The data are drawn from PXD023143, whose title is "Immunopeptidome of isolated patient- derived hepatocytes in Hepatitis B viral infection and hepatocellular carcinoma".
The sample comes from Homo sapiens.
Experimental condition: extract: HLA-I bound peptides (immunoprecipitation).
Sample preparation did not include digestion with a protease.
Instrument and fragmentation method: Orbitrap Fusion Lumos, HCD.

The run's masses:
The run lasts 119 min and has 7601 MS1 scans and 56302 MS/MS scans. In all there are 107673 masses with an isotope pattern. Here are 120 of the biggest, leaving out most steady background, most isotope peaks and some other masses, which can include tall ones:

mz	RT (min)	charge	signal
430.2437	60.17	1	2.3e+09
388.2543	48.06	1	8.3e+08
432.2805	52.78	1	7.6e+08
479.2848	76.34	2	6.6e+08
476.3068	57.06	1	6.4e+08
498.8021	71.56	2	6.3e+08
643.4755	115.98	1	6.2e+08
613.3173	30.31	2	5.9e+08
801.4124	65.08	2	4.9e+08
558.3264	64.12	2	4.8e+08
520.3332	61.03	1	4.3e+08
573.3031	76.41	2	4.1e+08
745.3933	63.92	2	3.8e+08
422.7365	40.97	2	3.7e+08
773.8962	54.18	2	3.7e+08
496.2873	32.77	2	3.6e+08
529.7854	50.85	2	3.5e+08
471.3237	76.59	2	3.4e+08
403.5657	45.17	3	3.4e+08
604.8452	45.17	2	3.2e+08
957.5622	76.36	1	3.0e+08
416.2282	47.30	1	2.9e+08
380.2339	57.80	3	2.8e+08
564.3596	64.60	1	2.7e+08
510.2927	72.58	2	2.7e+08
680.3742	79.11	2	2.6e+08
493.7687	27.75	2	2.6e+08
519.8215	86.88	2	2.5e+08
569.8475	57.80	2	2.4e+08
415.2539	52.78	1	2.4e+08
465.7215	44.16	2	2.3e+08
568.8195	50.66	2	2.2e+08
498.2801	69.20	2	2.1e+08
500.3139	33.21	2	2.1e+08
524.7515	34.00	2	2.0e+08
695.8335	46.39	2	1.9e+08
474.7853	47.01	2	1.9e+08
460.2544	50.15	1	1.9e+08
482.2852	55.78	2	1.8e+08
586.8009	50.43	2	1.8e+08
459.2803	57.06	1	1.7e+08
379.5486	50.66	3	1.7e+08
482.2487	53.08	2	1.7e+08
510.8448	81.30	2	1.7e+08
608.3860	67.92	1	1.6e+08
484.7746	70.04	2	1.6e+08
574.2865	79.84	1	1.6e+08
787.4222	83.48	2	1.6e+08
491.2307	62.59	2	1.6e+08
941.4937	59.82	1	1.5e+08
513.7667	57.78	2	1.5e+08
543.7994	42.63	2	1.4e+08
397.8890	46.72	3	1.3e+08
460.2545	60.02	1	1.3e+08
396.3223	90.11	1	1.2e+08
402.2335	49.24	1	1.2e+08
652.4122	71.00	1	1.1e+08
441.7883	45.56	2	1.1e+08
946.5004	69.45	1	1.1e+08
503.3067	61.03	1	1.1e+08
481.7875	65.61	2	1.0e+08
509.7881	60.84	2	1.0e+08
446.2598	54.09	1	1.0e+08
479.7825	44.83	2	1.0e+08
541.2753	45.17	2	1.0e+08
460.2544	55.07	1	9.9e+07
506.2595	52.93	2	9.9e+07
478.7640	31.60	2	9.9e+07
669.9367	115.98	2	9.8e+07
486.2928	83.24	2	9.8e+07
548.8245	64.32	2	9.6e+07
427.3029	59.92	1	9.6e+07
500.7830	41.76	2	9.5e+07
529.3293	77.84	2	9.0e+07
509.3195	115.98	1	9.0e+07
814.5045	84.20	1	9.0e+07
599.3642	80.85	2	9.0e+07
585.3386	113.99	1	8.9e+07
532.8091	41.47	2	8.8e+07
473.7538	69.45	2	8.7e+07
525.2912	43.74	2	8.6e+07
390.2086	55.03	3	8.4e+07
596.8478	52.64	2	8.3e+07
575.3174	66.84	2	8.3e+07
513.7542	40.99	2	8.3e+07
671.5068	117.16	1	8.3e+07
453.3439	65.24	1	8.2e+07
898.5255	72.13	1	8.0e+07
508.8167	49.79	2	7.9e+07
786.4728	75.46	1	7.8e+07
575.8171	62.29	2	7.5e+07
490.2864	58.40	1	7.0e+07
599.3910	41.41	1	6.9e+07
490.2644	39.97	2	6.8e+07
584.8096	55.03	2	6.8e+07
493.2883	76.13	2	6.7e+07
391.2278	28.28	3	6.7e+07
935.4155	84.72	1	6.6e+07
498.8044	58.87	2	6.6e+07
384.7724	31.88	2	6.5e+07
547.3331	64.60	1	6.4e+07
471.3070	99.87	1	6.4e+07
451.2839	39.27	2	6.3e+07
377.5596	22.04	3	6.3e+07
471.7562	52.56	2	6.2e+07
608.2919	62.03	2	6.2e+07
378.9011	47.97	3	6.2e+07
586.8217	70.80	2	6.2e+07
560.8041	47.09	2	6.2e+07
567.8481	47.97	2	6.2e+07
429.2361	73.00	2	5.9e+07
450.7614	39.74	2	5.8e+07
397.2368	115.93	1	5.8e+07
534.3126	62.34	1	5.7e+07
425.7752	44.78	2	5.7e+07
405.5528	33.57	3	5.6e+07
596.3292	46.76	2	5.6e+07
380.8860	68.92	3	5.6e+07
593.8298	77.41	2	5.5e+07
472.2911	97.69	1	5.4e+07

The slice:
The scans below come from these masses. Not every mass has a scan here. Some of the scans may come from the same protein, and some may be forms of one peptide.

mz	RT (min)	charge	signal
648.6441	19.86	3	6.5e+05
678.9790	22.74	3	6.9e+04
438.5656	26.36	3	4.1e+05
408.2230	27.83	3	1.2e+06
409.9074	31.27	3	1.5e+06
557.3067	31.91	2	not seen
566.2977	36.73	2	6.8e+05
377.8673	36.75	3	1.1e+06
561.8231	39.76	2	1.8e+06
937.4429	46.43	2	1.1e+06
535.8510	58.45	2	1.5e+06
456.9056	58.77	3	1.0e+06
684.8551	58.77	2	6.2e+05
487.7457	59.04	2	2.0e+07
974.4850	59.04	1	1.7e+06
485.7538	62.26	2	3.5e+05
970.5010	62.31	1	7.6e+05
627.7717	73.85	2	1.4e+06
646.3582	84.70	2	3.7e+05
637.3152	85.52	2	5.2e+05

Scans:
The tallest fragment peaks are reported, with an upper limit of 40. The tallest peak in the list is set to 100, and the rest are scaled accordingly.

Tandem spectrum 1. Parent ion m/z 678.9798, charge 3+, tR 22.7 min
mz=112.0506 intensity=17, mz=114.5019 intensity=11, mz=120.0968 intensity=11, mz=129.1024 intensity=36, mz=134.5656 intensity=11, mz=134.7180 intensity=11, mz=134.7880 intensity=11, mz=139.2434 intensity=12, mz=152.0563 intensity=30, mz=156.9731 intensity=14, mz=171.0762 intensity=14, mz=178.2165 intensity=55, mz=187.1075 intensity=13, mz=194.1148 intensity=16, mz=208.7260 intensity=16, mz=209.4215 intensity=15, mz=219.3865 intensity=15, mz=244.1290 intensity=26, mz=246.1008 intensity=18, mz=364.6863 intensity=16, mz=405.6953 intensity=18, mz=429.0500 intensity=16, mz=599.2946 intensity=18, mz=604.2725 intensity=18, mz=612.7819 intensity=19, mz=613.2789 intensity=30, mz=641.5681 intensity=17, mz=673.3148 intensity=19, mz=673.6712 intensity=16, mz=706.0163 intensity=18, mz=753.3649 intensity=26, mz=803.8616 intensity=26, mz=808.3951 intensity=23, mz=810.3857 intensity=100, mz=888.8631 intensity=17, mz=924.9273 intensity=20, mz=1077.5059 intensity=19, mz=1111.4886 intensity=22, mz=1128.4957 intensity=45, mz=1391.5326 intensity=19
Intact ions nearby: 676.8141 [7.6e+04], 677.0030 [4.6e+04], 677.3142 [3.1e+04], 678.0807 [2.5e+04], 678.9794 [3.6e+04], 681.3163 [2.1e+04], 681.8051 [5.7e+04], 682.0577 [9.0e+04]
Marked peaks: -
Best hit: unassigned

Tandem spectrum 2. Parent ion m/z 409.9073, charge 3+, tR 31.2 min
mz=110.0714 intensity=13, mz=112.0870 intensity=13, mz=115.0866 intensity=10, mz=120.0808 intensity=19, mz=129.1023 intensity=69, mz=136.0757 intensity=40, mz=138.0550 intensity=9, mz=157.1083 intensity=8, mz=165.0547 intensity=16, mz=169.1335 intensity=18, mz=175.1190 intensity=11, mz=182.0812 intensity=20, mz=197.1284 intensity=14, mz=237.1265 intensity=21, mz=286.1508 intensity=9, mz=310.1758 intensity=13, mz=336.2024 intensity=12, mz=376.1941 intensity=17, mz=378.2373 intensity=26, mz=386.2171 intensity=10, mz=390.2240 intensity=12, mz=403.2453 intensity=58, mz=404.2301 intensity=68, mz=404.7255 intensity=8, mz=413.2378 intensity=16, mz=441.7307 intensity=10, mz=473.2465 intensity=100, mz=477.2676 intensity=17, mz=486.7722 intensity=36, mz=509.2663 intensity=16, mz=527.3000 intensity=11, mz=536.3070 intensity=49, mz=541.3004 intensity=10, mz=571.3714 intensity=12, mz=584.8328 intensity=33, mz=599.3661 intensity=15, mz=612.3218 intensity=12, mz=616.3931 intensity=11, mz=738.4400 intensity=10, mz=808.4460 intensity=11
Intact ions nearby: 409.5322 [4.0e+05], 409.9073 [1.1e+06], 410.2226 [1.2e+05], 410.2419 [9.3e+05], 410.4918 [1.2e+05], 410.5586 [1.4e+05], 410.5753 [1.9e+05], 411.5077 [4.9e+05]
Marked peaks: 112.09 (immonium R-NH3), 120.08 (b2-NH3²⁺), 157.11 (y1-H2O), 169.13 (internal PV-CO), 175.12 (y1), 197.13 (internal PV), 237.13 (y5²⁺), 376.19 (y4), 378.24 (b6²⁺), 386.22 (b3-NH3), 403.25 (b3), 404.23 (precursor-NH3³⁺), 404.73 (y8-NH3²⁺), 413.24 (y8²⁺), 473.25 (y5), 486.77 (y9²⁺), 527.30 (b10²⁺), 536.31 (y10²⁺), 571.37 (a5), 599.37 (b5), 612.32 (y6-NH3), 738.44 (b6-NH3), 808.45 (y8-NH3)
Best hit: RVFPVRPGSGR (99%)

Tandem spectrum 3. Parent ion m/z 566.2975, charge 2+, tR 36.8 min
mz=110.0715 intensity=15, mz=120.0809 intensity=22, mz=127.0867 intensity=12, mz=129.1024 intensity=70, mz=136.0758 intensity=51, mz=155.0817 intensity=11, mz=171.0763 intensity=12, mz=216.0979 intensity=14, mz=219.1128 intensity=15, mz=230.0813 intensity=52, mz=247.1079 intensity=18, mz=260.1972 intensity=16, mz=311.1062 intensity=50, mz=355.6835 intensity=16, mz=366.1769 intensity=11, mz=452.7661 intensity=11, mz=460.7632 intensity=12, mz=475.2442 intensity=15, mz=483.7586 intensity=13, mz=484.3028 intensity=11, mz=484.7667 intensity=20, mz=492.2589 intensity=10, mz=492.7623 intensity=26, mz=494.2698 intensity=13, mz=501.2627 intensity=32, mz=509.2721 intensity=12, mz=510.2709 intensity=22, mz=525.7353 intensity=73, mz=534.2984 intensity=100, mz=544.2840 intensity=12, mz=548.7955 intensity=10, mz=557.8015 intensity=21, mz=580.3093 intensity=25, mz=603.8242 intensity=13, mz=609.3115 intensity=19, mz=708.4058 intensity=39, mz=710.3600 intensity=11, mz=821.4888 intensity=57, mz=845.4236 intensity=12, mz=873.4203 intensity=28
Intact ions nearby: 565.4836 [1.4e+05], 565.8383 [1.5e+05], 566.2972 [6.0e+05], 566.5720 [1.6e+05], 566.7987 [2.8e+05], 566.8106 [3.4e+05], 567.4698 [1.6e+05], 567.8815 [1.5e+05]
Marked peaks: 120.08 (immonium F), 136.08 (immonium Y), 247.11 (b2-CH4SO), 311.11 (b2), 452.77 (y8-CH4SO²⁺), 475.24 (b8-NH3²⁺), 483.76 (b8²⁺), 484.77 (y8²⁺), 509.27 (y4), 534.30 (precursor-CH4SO²⁺), 580.31 (y5), 708.41 (y6), 821.49 (y7)
Best hit: YM(ox)IKAKSQF (99%)

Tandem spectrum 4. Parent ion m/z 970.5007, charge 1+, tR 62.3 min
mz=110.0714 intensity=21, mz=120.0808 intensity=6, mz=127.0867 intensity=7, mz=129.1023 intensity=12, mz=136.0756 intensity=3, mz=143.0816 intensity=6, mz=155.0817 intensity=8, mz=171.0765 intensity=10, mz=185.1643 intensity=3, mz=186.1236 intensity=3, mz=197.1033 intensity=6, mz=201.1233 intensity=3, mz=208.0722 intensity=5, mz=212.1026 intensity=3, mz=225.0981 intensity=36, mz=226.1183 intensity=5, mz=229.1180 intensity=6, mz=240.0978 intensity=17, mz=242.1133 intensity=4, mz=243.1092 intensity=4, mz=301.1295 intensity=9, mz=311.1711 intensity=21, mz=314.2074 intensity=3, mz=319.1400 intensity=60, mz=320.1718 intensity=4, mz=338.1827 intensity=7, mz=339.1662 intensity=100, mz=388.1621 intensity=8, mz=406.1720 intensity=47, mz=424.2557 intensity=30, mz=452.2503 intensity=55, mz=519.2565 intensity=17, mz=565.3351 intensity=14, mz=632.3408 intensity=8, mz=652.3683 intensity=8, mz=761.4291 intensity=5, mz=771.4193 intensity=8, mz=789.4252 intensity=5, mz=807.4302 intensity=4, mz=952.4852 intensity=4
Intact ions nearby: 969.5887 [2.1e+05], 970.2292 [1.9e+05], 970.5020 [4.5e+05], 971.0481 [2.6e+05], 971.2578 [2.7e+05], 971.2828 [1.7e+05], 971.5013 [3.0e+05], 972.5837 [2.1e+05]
Marked peaks: 110.07 (immonium H), 136.08 (immonium Y), 197.10 (internal SH-CO), 201.12 (internal IS), 212.10 (a2), 225.10 (internal SH), 240.10 (b2), 301.13 (y2-H2O), 311.17 (a3), 314.21 (internal IIS), 319.14 (y2), 320.17 (internal ISH-H2O), 338.18 (internal ISH), 339.17 (b3), 388.16 (y3-H2O), 406.17 (y3), 424.26 (a4), 452.25 (b4), 519.26 (y4), 565.34 (b5), 632.34 (y5), 652.37 (b6), 761.43 (a7), 771.42 (b7-H2O), 789.43 (b7), 952.49 (precursor-H2O)
Best hit: (pyro)-QQVIISHY (99%)

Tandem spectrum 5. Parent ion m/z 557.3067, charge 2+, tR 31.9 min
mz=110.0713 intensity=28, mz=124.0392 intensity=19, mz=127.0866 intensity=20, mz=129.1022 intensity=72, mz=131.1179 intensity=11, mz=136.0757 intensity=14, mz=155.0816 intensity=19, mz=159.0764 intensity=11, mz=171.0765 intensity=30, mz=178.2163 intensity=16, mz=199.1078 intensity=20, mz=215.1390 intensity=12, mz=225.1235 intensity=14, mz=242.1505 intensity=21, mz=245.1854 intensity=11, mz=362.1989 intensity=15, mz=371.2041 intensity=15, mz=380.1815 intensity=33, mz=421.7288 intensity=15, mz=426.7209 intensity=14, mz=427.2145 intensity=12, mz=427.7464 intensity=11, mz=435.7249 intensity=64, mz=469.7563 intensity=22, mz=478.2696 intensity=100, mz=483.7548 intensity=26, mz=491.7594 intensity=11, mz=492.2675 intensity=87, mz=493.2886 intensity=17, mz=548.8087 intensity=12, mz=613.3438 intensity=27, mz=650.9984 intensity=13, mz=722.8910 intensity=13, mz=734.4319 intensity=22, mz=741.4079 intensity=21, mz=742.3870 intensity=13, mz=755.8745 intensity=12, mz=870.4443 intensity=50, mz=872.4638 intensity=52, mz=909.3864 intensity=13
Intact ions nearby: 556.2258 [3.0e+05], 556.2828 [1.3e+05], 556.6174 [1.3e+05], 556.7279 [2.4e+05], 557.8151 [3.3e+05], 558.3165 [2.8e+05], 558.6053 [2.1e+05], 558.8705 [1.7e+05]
Marked peaks: 110.07 (immonium H), 136.08 (immonium Y), 225.12 (b2-NH3), 242.15 (b2), 380.18 (y3), 491.76 (y8-H2O²⁺), 734.43 (b6), 872.46 (y7)
Best hit: IQKNLHPTY (75%)

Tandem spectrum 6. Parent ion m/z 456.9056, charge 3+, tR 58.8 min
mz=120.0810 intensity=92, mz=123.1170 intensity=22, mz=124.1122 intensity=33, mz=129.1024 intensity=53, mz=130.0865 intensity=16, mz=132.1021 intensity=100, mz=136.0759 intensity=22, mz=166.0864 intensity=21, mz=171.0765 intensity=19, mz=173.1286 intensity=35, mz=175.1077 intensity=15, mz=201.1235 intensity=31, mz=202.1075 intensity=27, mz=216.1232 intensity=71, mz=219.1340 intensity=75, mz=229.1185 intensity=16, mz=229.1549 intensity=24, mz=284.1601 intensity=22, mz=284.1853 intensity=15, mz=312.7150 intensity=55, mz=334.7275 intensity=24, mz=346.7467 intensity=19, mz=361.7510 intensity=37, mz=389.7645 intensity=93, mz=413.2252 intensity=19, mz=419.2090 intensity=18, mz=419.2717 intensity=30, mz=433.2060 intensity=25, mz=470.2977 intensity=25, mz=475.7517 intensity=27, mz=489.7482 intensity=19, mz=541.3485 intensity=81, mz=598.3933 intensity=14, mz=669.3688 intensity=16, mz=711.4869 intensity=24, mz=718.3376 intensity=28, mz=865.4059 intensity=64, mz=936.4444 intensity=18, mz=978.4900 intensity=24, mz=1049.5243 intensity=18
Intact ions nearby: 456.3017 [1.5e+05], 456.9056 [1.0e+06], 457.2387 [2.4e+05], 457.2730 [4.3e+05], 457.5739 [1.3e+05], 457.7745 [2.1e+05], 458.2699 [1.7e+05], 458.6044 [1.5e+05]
Marked peaks: 120.08 (immonium F), 129.10 (b2²⁺), 132.10 (y1), 201.12 (y2-H2O), 219.13 (y2), 433.21 (b8²⁺), 489.75 (b9²⁺), 718.34 (b7), 865.41 (b8), 978.49 (b9), 1049.52 (b10)
Best hit: KKSDGSDFLATSL (99%)

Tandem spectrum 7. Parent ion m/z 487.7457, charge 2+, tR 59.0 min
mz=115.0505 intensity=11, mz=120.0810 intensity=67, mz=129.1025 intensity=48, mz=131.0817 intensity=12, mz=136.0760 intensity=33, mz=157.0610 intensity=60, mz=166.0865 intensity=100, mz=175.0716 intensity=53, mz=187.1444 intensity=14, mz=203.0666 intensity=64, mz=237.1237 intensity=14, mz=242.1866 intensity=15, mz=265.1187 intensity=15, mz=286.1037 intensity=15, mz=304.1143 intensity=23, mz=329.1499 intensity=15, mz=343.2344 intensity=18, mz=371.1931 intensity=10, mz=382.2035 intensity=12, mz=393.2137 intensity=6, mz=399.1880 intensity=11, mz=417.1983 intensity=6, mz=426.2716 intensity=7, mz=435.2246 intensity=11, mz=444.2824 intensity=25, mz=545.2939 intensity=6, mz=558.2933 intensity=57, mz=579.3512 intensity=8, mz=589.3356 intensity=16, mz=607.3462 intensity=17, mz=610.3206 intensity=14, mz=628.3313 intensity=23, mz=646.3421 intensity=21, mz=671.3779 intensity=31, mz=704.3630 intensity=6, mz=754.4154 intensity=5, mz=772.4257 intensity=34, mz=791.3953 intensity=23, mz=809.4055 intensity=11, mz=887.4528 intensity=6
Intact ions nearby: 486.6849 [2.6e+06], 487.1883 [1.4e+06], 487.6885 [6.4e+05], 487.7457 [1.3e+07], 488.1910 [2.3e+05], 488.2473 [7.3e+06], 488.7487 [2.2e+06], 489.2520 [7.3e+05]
Marked peaks: 120.08 (immonium F), 136.08 (immonium Y), 166.09 (y1), 175.07 (a2), 203.07 (b2), 237.12 (internal TY-CO), 242.19 (internal LK), 265.12 (internal TY), 286.10 (b3-H2O), 304.11 (b3), 329.15 (y2), 343.23 (internal TLK), 393.21 (internal KTY), 399.19 (b4-H2O), 417.20 (b4), 435.22 (y7-H2O²⁺), 444.28 (internal TLKT), 545.29 (b5), 558.29 (y4), 628.33 (b6-H2O), 646.34 (b6), 671.38 (y5), 754.42 (y6-H2O), 772.43 (y6), 791.40 (b7-H2O), 809.41 (b7), 887.45 (y7)
Best hit: SDTLKTYF (99%)

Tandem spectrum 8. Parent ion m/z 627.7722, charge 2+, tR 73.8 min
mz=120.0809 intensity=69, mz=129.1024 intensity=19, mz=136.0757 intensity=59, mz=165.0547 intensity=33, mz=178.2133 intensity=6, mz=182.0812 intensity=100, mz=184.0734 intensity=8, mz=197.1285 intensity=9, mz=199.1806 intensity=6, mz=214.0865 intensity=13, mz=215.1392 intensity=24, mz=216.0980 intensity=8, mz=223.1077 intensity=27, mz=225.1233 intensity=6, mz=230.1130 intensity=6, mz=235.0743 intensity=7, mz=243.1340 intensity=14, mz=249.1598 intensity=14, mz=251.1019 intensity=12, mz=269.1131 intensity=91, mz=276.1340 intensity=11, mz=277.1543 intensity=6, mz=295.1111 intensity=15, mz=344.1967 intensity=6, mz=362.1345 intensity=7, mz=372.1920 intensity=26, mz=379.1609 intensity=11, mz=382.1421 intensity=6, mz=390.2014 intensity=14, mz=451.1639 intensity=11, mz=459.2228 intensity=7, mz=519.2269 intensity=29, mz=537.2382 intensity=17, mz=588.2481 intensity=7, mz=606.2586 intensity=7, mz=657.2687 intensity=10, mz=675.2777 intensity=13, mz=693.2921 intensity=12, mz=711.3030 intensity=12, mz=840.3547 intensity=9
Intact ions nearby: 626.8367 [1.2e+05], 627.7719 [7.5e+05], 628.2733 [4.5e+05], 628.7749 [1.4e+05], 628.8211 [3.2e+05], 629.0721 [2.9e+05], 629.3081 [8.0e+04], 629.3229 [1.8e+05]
Marked peaks: 120.08 (immonium F), 136.08 (immonium Y), 182.08 (y1), 215.14 (a2), 216.10 (internal QS), 225.12 (b2-H2O), 235.07 (internal M(ox)S), 243.13 (b2), 251.10 (y2-H2O), 269.11 (y2), 276.13 (internal FQ), 295.11 (internal FM(ox)), 372.19 (b3-H2O), 379.16 (y3-H2O), 382.14 (internal FM(ox)S), 390.20 (b3), 519.23 (b4-H2O), 537.24 (b4), 606.26 (b5-H2O), 693.29 (b6-H2O), 711.30 (b6), 840.35 (b7-H2O)
Best hit: ELFM(ox)SSFQSY (99%)

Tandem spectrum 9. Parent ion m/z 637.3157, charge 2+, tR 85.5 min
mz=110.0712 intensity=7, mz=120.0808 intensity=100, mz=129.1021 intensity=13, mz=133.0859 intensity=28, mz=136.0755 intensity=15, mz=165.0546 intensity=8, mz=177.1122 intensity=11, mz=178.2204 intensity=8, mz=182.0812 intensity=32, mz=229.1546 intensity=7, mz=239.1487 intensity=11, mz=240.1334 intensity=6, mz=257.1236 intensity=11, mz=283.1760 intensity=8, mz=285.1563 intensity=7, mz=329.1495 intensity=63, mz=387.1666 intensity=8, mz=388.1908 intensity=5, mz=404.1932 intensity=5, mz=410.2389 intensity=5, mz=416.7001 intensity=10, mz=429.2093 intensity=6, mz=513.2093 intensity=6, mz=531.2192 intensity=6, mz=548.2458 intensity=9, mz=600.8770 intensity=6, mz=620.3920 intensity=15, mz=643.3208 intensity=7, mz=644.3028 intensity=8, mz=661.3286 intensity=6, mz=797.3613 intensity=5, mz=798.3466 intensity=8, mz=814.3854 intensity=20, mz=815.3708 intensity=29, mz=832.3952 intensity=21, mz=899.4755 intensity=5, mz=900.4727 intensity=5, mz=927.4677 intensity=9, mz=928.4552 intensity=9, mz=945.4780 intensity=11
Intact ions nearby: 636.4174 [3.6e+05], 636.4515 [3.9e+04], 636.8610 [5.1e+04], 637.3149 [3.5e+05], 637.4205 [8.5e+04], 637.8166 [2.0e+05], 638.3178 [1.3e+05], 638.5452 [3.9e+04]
Marked peaks: 120.08 (immonium F), 136.08 (immonium Y), 182.08 (y1), 257.12 (b2), 285.16 (internal GIN), 329.15 (y2), 387.17 (b3-NH3), 404.19 (b3), 531.22 (b5-NH3), 548.25 (b5), 643.32 (b6-H2O), 644.30 (b6-NH3), 661.33 (b6), 814.39 (b8-H2O), 815.37 (b8-NH3), 832.40 (b8), 927.47 (b9-H2O), 928.46 (b9-NH3), 945.48 (b9)
Best hit: QQFSGINGIFY (99%)

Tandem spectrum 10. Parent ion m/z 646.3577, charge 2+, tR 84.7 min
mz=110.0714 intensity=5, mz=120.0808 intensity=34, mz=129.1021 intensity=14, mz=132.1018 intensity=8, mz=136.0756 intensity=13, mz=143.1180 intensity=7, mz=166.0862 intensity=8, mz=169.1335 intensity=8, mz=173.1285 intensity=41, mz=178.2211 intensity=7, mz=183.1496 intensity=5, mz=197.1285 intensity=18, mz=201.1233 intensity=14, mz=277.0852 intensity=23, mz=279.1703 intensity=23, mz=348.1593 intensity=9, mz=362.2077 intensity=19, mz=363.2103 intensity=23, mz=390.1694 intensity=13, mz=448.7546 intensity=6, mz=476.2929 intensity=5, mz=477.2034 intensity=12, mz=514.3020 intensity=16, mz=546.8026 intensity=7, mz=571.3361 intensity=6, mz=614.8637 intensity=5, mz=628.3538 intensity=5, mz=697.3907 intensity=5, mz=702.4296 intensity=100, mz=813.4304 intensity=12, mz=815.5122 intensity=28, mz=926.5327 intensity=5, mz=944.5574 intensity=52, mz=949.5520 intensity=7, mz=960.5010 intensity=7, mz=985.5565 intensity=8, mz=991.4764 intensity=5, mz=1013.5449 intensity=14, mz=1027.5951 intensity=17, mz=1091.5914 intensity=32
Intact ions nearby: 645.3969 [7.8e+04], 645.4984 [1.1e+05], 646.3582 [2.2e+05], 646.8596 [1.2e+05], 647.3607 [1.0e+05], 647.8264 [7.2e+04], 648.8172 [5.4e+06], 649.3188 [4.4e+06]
Marked peaks: 120.08 (immonium F), 132.10 (y1), 173.13 (a2), 201.12 (b2), 277.09 (internal M(ox)E), 279.17 (y2), 348.16 (b3), 390.17 (internal LM(ox)E), 477.20 (b4), 571.34 (internal PRGLF), 702.43 (y6), 815.51 (y7), 944.56 (y8), 949.55 (b9-CH4SO), 985.56 (a9), 1013.54 (b9), 1027.60 (y9-CH4SO), 1091.59 (y9)
Best hit: SLM(ox)ELPRGLFL (99%)

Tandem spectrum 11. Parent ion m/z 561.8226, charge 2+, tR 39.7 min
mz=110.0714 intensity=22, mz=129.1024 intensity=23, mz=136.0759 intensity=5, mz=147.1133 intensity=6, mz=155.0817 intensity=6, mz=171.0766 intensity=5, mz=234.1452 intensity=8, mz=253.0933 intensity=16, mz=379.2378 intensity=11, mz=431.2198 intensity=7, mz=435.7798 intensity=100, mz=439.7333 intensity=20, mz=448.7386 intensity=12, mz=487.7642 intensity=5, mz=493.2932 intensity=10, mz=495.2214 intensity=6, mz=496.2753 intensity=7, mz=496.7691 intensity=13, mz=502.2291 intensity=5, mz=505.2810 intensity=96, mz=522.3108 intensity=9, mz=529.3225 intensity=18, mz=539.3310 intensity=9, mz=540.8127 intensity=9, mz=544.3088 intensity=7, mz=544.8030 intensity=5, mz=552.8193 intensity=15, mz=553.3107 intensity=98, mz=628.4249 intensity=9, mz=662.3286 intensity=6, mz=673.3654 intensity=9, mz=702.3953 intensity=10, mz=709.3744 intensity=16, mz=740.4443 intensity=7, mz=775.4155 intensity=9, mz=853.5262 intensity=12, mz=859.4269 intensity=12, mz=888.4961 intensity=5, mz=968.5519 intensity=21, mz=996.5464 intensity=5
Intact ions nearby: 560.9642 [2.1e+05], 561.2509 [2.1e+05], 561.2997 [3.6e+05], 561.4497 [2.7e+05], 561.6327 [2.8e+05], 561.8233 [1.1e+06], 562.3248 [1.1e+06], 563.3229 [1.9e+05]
Marked peaks: 110.07 (immonium H), 253.09 (b2), 379.24 (y6²⁺), 431.22 (b7-NH3²⁺), 435.78 (y7²⁺), 439.73 (b7²⁺), 487.76 (b8-NH3²⁺), 493.29 (y8²⁺), 495.22 (b4), 496.28 (b8²⁺), 552.82 (precursor-H2O²⁺), 553.31 (precursor-NH3²⁺), 628.42 (y5), 740.44 (y6-NH3), 853.53 (y7-NH3), 968.55 (y8-NH3)
Best hit: HDLERARLL (99%)

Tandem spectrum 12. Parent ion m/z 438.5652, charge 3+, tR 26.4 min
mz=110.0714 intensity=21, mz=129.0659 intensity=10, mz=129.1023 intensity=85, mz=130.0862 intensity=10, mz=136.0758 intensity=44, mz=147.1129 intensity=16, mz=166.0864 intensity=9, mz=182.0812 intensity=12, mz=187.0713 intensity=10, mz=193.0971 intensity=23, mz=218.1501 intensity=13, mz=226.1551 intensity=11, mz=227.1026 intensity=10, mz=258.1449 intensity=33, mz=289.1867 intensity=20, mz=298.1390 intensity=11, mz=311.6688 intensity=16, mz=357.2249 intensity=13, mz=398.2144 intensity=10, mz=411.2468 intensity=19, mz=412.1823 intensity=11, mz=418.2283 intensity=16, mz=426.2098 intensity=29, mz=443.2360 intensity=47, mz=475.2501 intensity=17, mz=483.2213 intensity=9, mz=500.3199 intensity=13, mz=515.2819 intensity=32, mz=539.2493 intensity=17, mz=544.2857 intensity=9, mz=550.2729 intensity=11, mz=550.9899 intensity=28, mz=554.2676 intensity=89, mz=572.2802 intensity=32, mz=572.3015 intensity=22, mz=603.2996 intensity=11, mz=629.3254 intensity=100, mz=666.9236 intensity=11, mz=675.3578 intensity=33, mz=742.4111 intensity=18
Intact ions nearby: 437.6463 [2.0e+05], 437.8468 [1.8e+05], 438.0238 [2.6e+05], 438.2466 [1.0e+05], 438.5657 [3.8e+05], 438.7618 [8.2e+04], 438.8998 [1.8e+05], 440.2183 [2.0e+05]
Marked peaks: 129.10 (y1-H2O), 130.09 (y1-NH3), 147.11 (y1), 218.15 (y2), 227.10 (internal PE), 258.14 (y5²⁺), 289.19 (y3), 298.14 (internal PEA), 418.23 (y4), 426.21 (b4-H2O), 443.24 (internal SRAQ), 515.28 (y5), 544.29 (a5), 554.27 (b5-H2O), 572.28 (b5), 572.30 (y6), 629.33 (y7), 742.41 (y8)
Best hit: ESRAQLGGPEAAK (99%)

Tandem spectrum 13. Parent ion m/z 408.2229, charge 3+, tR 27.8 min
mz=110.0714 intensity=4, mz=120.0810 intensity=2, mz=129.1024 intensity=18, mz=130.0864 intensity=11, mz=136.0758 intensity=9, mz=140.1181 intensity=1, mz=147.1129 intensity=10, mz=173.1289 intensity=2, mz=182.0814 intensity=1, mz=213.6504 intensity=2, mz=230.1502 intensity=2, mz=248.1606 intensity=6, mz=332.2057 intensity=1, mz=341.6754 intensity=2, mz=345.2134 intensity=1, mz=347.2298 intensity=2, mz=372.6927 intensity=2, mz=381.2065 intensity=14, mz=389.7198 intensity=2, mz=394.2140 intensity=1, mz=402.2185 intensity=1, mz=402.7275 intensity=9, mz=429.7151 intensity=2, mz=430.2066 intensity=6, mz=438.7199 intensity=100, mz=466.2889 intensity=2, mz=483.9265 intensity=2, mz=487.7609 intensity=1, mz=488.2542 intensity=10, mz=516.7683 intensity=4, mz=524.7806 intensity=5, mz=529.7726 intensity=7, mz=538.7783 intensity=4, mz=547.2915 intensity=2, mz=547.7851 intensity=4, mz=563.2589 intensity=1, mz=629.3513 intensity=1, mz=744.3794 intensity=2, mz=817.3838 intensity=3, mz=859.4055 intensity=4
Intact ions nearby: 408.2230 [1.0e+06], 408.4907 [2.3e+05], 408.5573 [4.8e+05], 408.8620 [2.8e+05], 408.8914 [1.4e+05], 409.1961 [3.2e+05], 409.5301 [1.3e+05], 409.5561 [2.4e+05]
Marked peaks: 129.10 (y1-H2O), 130.09 (y1-NH3), 136.08 (immonium Y), 147.11 (y1), 213.65 (b3²⁺), 230.15 (y2-H2O), 248.16 (y2), 347.23 (y3), 372.69 (b6-NH3²⁺), 381.21 (b6²⁺), 402.22 (precursor-H2O³⁺), 429.72 (b7-H2O²⁺), 430.21 (b7-NH3²⁺), 438.72 (b7²⁺), 466.29 (b4-NH3), 488.25 (b8²⁺), 524.78 (y9-H2O²⁺), 529.77 (b9-H2O²⁺), 538.78 (b9²⁺), 629.35 (b5-NH3), 744.38 (b6-NH3), 859.41 (b7-NH3)
Best hit: RLRGYDDVTK (99%)

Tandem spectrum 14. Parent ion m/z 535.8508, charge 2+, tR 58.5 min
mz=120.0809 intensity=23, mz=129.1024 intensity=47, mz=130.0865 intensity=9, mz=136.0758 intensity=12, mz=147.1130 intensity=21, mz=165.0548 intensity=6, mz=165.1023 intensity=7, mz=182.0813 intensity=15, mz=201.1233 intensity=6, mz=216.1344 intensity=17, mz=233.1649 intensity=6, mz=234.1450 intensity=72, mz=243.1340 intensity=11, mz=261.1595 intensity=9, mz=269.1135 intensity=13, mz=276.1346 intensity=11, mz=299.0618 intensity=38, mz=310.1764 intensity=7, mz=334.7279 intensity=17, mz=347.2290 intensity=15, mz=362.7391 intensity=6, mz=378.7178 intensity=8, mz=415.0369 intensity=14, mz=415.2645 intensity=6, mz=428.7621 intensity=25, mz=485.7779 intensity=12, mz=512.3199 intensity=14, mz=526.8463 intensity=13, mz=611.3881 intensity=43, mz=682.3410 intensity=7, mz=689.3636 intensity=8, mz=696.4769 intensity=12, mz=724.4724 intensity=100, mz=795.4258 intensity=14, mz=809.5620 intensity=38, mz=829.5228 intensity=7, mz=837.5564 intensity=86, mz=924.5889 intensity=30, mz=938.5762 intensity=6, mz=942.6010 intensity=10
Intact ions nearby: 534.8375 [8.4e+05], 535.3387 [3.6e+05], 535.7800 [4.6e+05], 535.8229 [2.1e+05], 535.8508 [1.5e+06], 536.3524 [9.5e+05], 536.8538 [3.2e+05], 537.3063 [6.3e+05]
Marked peaks: 129.10 (y1-H2O), 130.09 (y1-NH3), 147.11 (y1), 201.12 (internal IS), 216.13 (y2-H2O), 234.15 (y2), 243.13 (internal LE), 347.23 (y3), 362.74 (b6²⁺), 512.32 (b4), 526.85 (precursor-H2O²⁺), 611.39 (b5), 696.48 (a6), 724.47 (b6), 809.56 (a7), 837.56 (b7), 924.59 (b8)
Best hit: RLLEVLISK (99%)

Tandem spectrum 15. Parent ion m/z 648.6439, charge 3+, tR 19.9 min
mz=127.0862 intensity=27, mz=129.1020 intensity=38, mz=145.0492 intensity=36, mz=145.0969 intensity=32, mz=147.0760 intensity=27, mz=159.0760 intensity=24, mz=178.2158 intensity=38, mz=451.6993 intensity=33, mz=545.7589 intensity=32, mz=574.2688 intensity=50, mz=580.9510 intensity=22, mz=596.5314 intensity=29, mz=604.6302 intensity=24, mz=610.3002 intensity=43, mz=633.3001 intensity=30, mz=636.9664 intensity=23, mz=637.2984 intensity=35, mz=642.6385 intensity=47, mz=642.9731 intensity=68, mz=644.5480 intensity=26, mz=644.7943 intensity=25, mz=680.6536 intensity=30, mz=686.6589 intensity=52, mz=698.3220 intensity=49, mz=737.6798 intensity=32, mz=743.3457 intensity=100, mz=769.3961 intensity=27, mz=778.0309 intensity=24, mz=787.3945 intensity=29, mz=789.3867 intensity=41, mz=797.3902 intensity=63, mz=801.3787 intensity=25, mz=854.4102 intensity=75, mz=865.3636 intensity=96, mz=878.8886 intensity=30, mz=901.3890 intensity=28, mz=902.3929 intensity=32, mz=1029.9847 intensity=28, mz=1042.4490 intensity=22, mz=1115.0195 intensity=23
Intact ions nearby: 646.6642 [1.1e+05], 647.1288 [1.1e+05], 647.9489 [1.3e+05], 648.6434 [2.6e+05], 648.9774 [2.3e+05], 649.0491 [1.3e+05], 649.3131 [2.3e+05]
Marked peaks: -
Best hit: unidentified

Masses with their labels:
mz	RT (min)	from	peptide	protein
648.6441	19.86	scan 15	unlabelled	-
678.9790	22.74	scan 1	unlabelled	-
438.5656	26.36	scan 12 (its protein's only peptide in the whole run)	ESRAQLGGPEAAK	HSPB1 (rests on one peptide)
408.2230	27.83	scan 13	RLRGYDDVTK	SLC2A2
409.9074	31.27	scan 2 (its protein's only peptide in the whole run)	RVFPVRPGSGR	ATPAF1 (rests on one peptide)
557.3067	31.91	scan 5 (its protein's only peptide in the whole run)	IQKNLHPTY (uncertain)	THRA, if the peptide is right (rests on one peptide)
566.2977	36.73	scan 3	YM(ox)IKAKSQF	AP1M1
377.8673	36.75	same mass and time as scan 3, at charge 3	YM(ox)IKAKSQF	AP1M1
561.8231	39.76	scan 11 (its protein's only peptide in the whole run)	HDLERARLL	BRD1 (or a close relative) (rests on one peptide)
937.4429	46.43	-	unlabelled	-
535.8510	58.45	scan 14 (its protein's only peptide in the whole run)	RLLEVLISK	FAM13A (or a close relative) (rests on one peptide)
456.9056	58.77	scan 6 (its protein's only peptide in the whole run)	KKSDGSDFLATSL	KIAA1958 (rests on one peptide)
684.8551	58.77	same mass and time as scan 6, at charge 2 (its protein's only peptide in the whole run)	KKSDGSDFLATSL	KIAA1958 (rests on one peptide)
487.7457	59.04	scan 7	SDTLKTYF	PDCD10
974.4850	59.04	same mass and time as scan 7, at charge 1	SDTLKTYF	PDCD10
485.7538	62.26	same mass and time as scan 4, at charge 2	(pyro)-QQVIISHY	SLC2A2
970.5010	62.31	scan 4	(pyro)-QQVIISHY	SLC2A2
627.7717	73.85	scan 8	ELFM(ox)SSFQSY	IL32
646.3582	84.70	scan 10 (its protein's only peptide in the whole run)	SLM(ox)ELPRGLFL	LRRC55 (rests on one peptide)
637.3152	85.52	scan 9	QQFSGINGIFY	SLC2A2

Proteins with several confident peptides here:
- Scans 4, 9 and 13: 3 peptides of Solute carrier family 2, facilitated glucose transporter member 2 (SLC2A2, P11168). These scans cover residues 35-42, 262-271 and 314-324 of its 524 residues.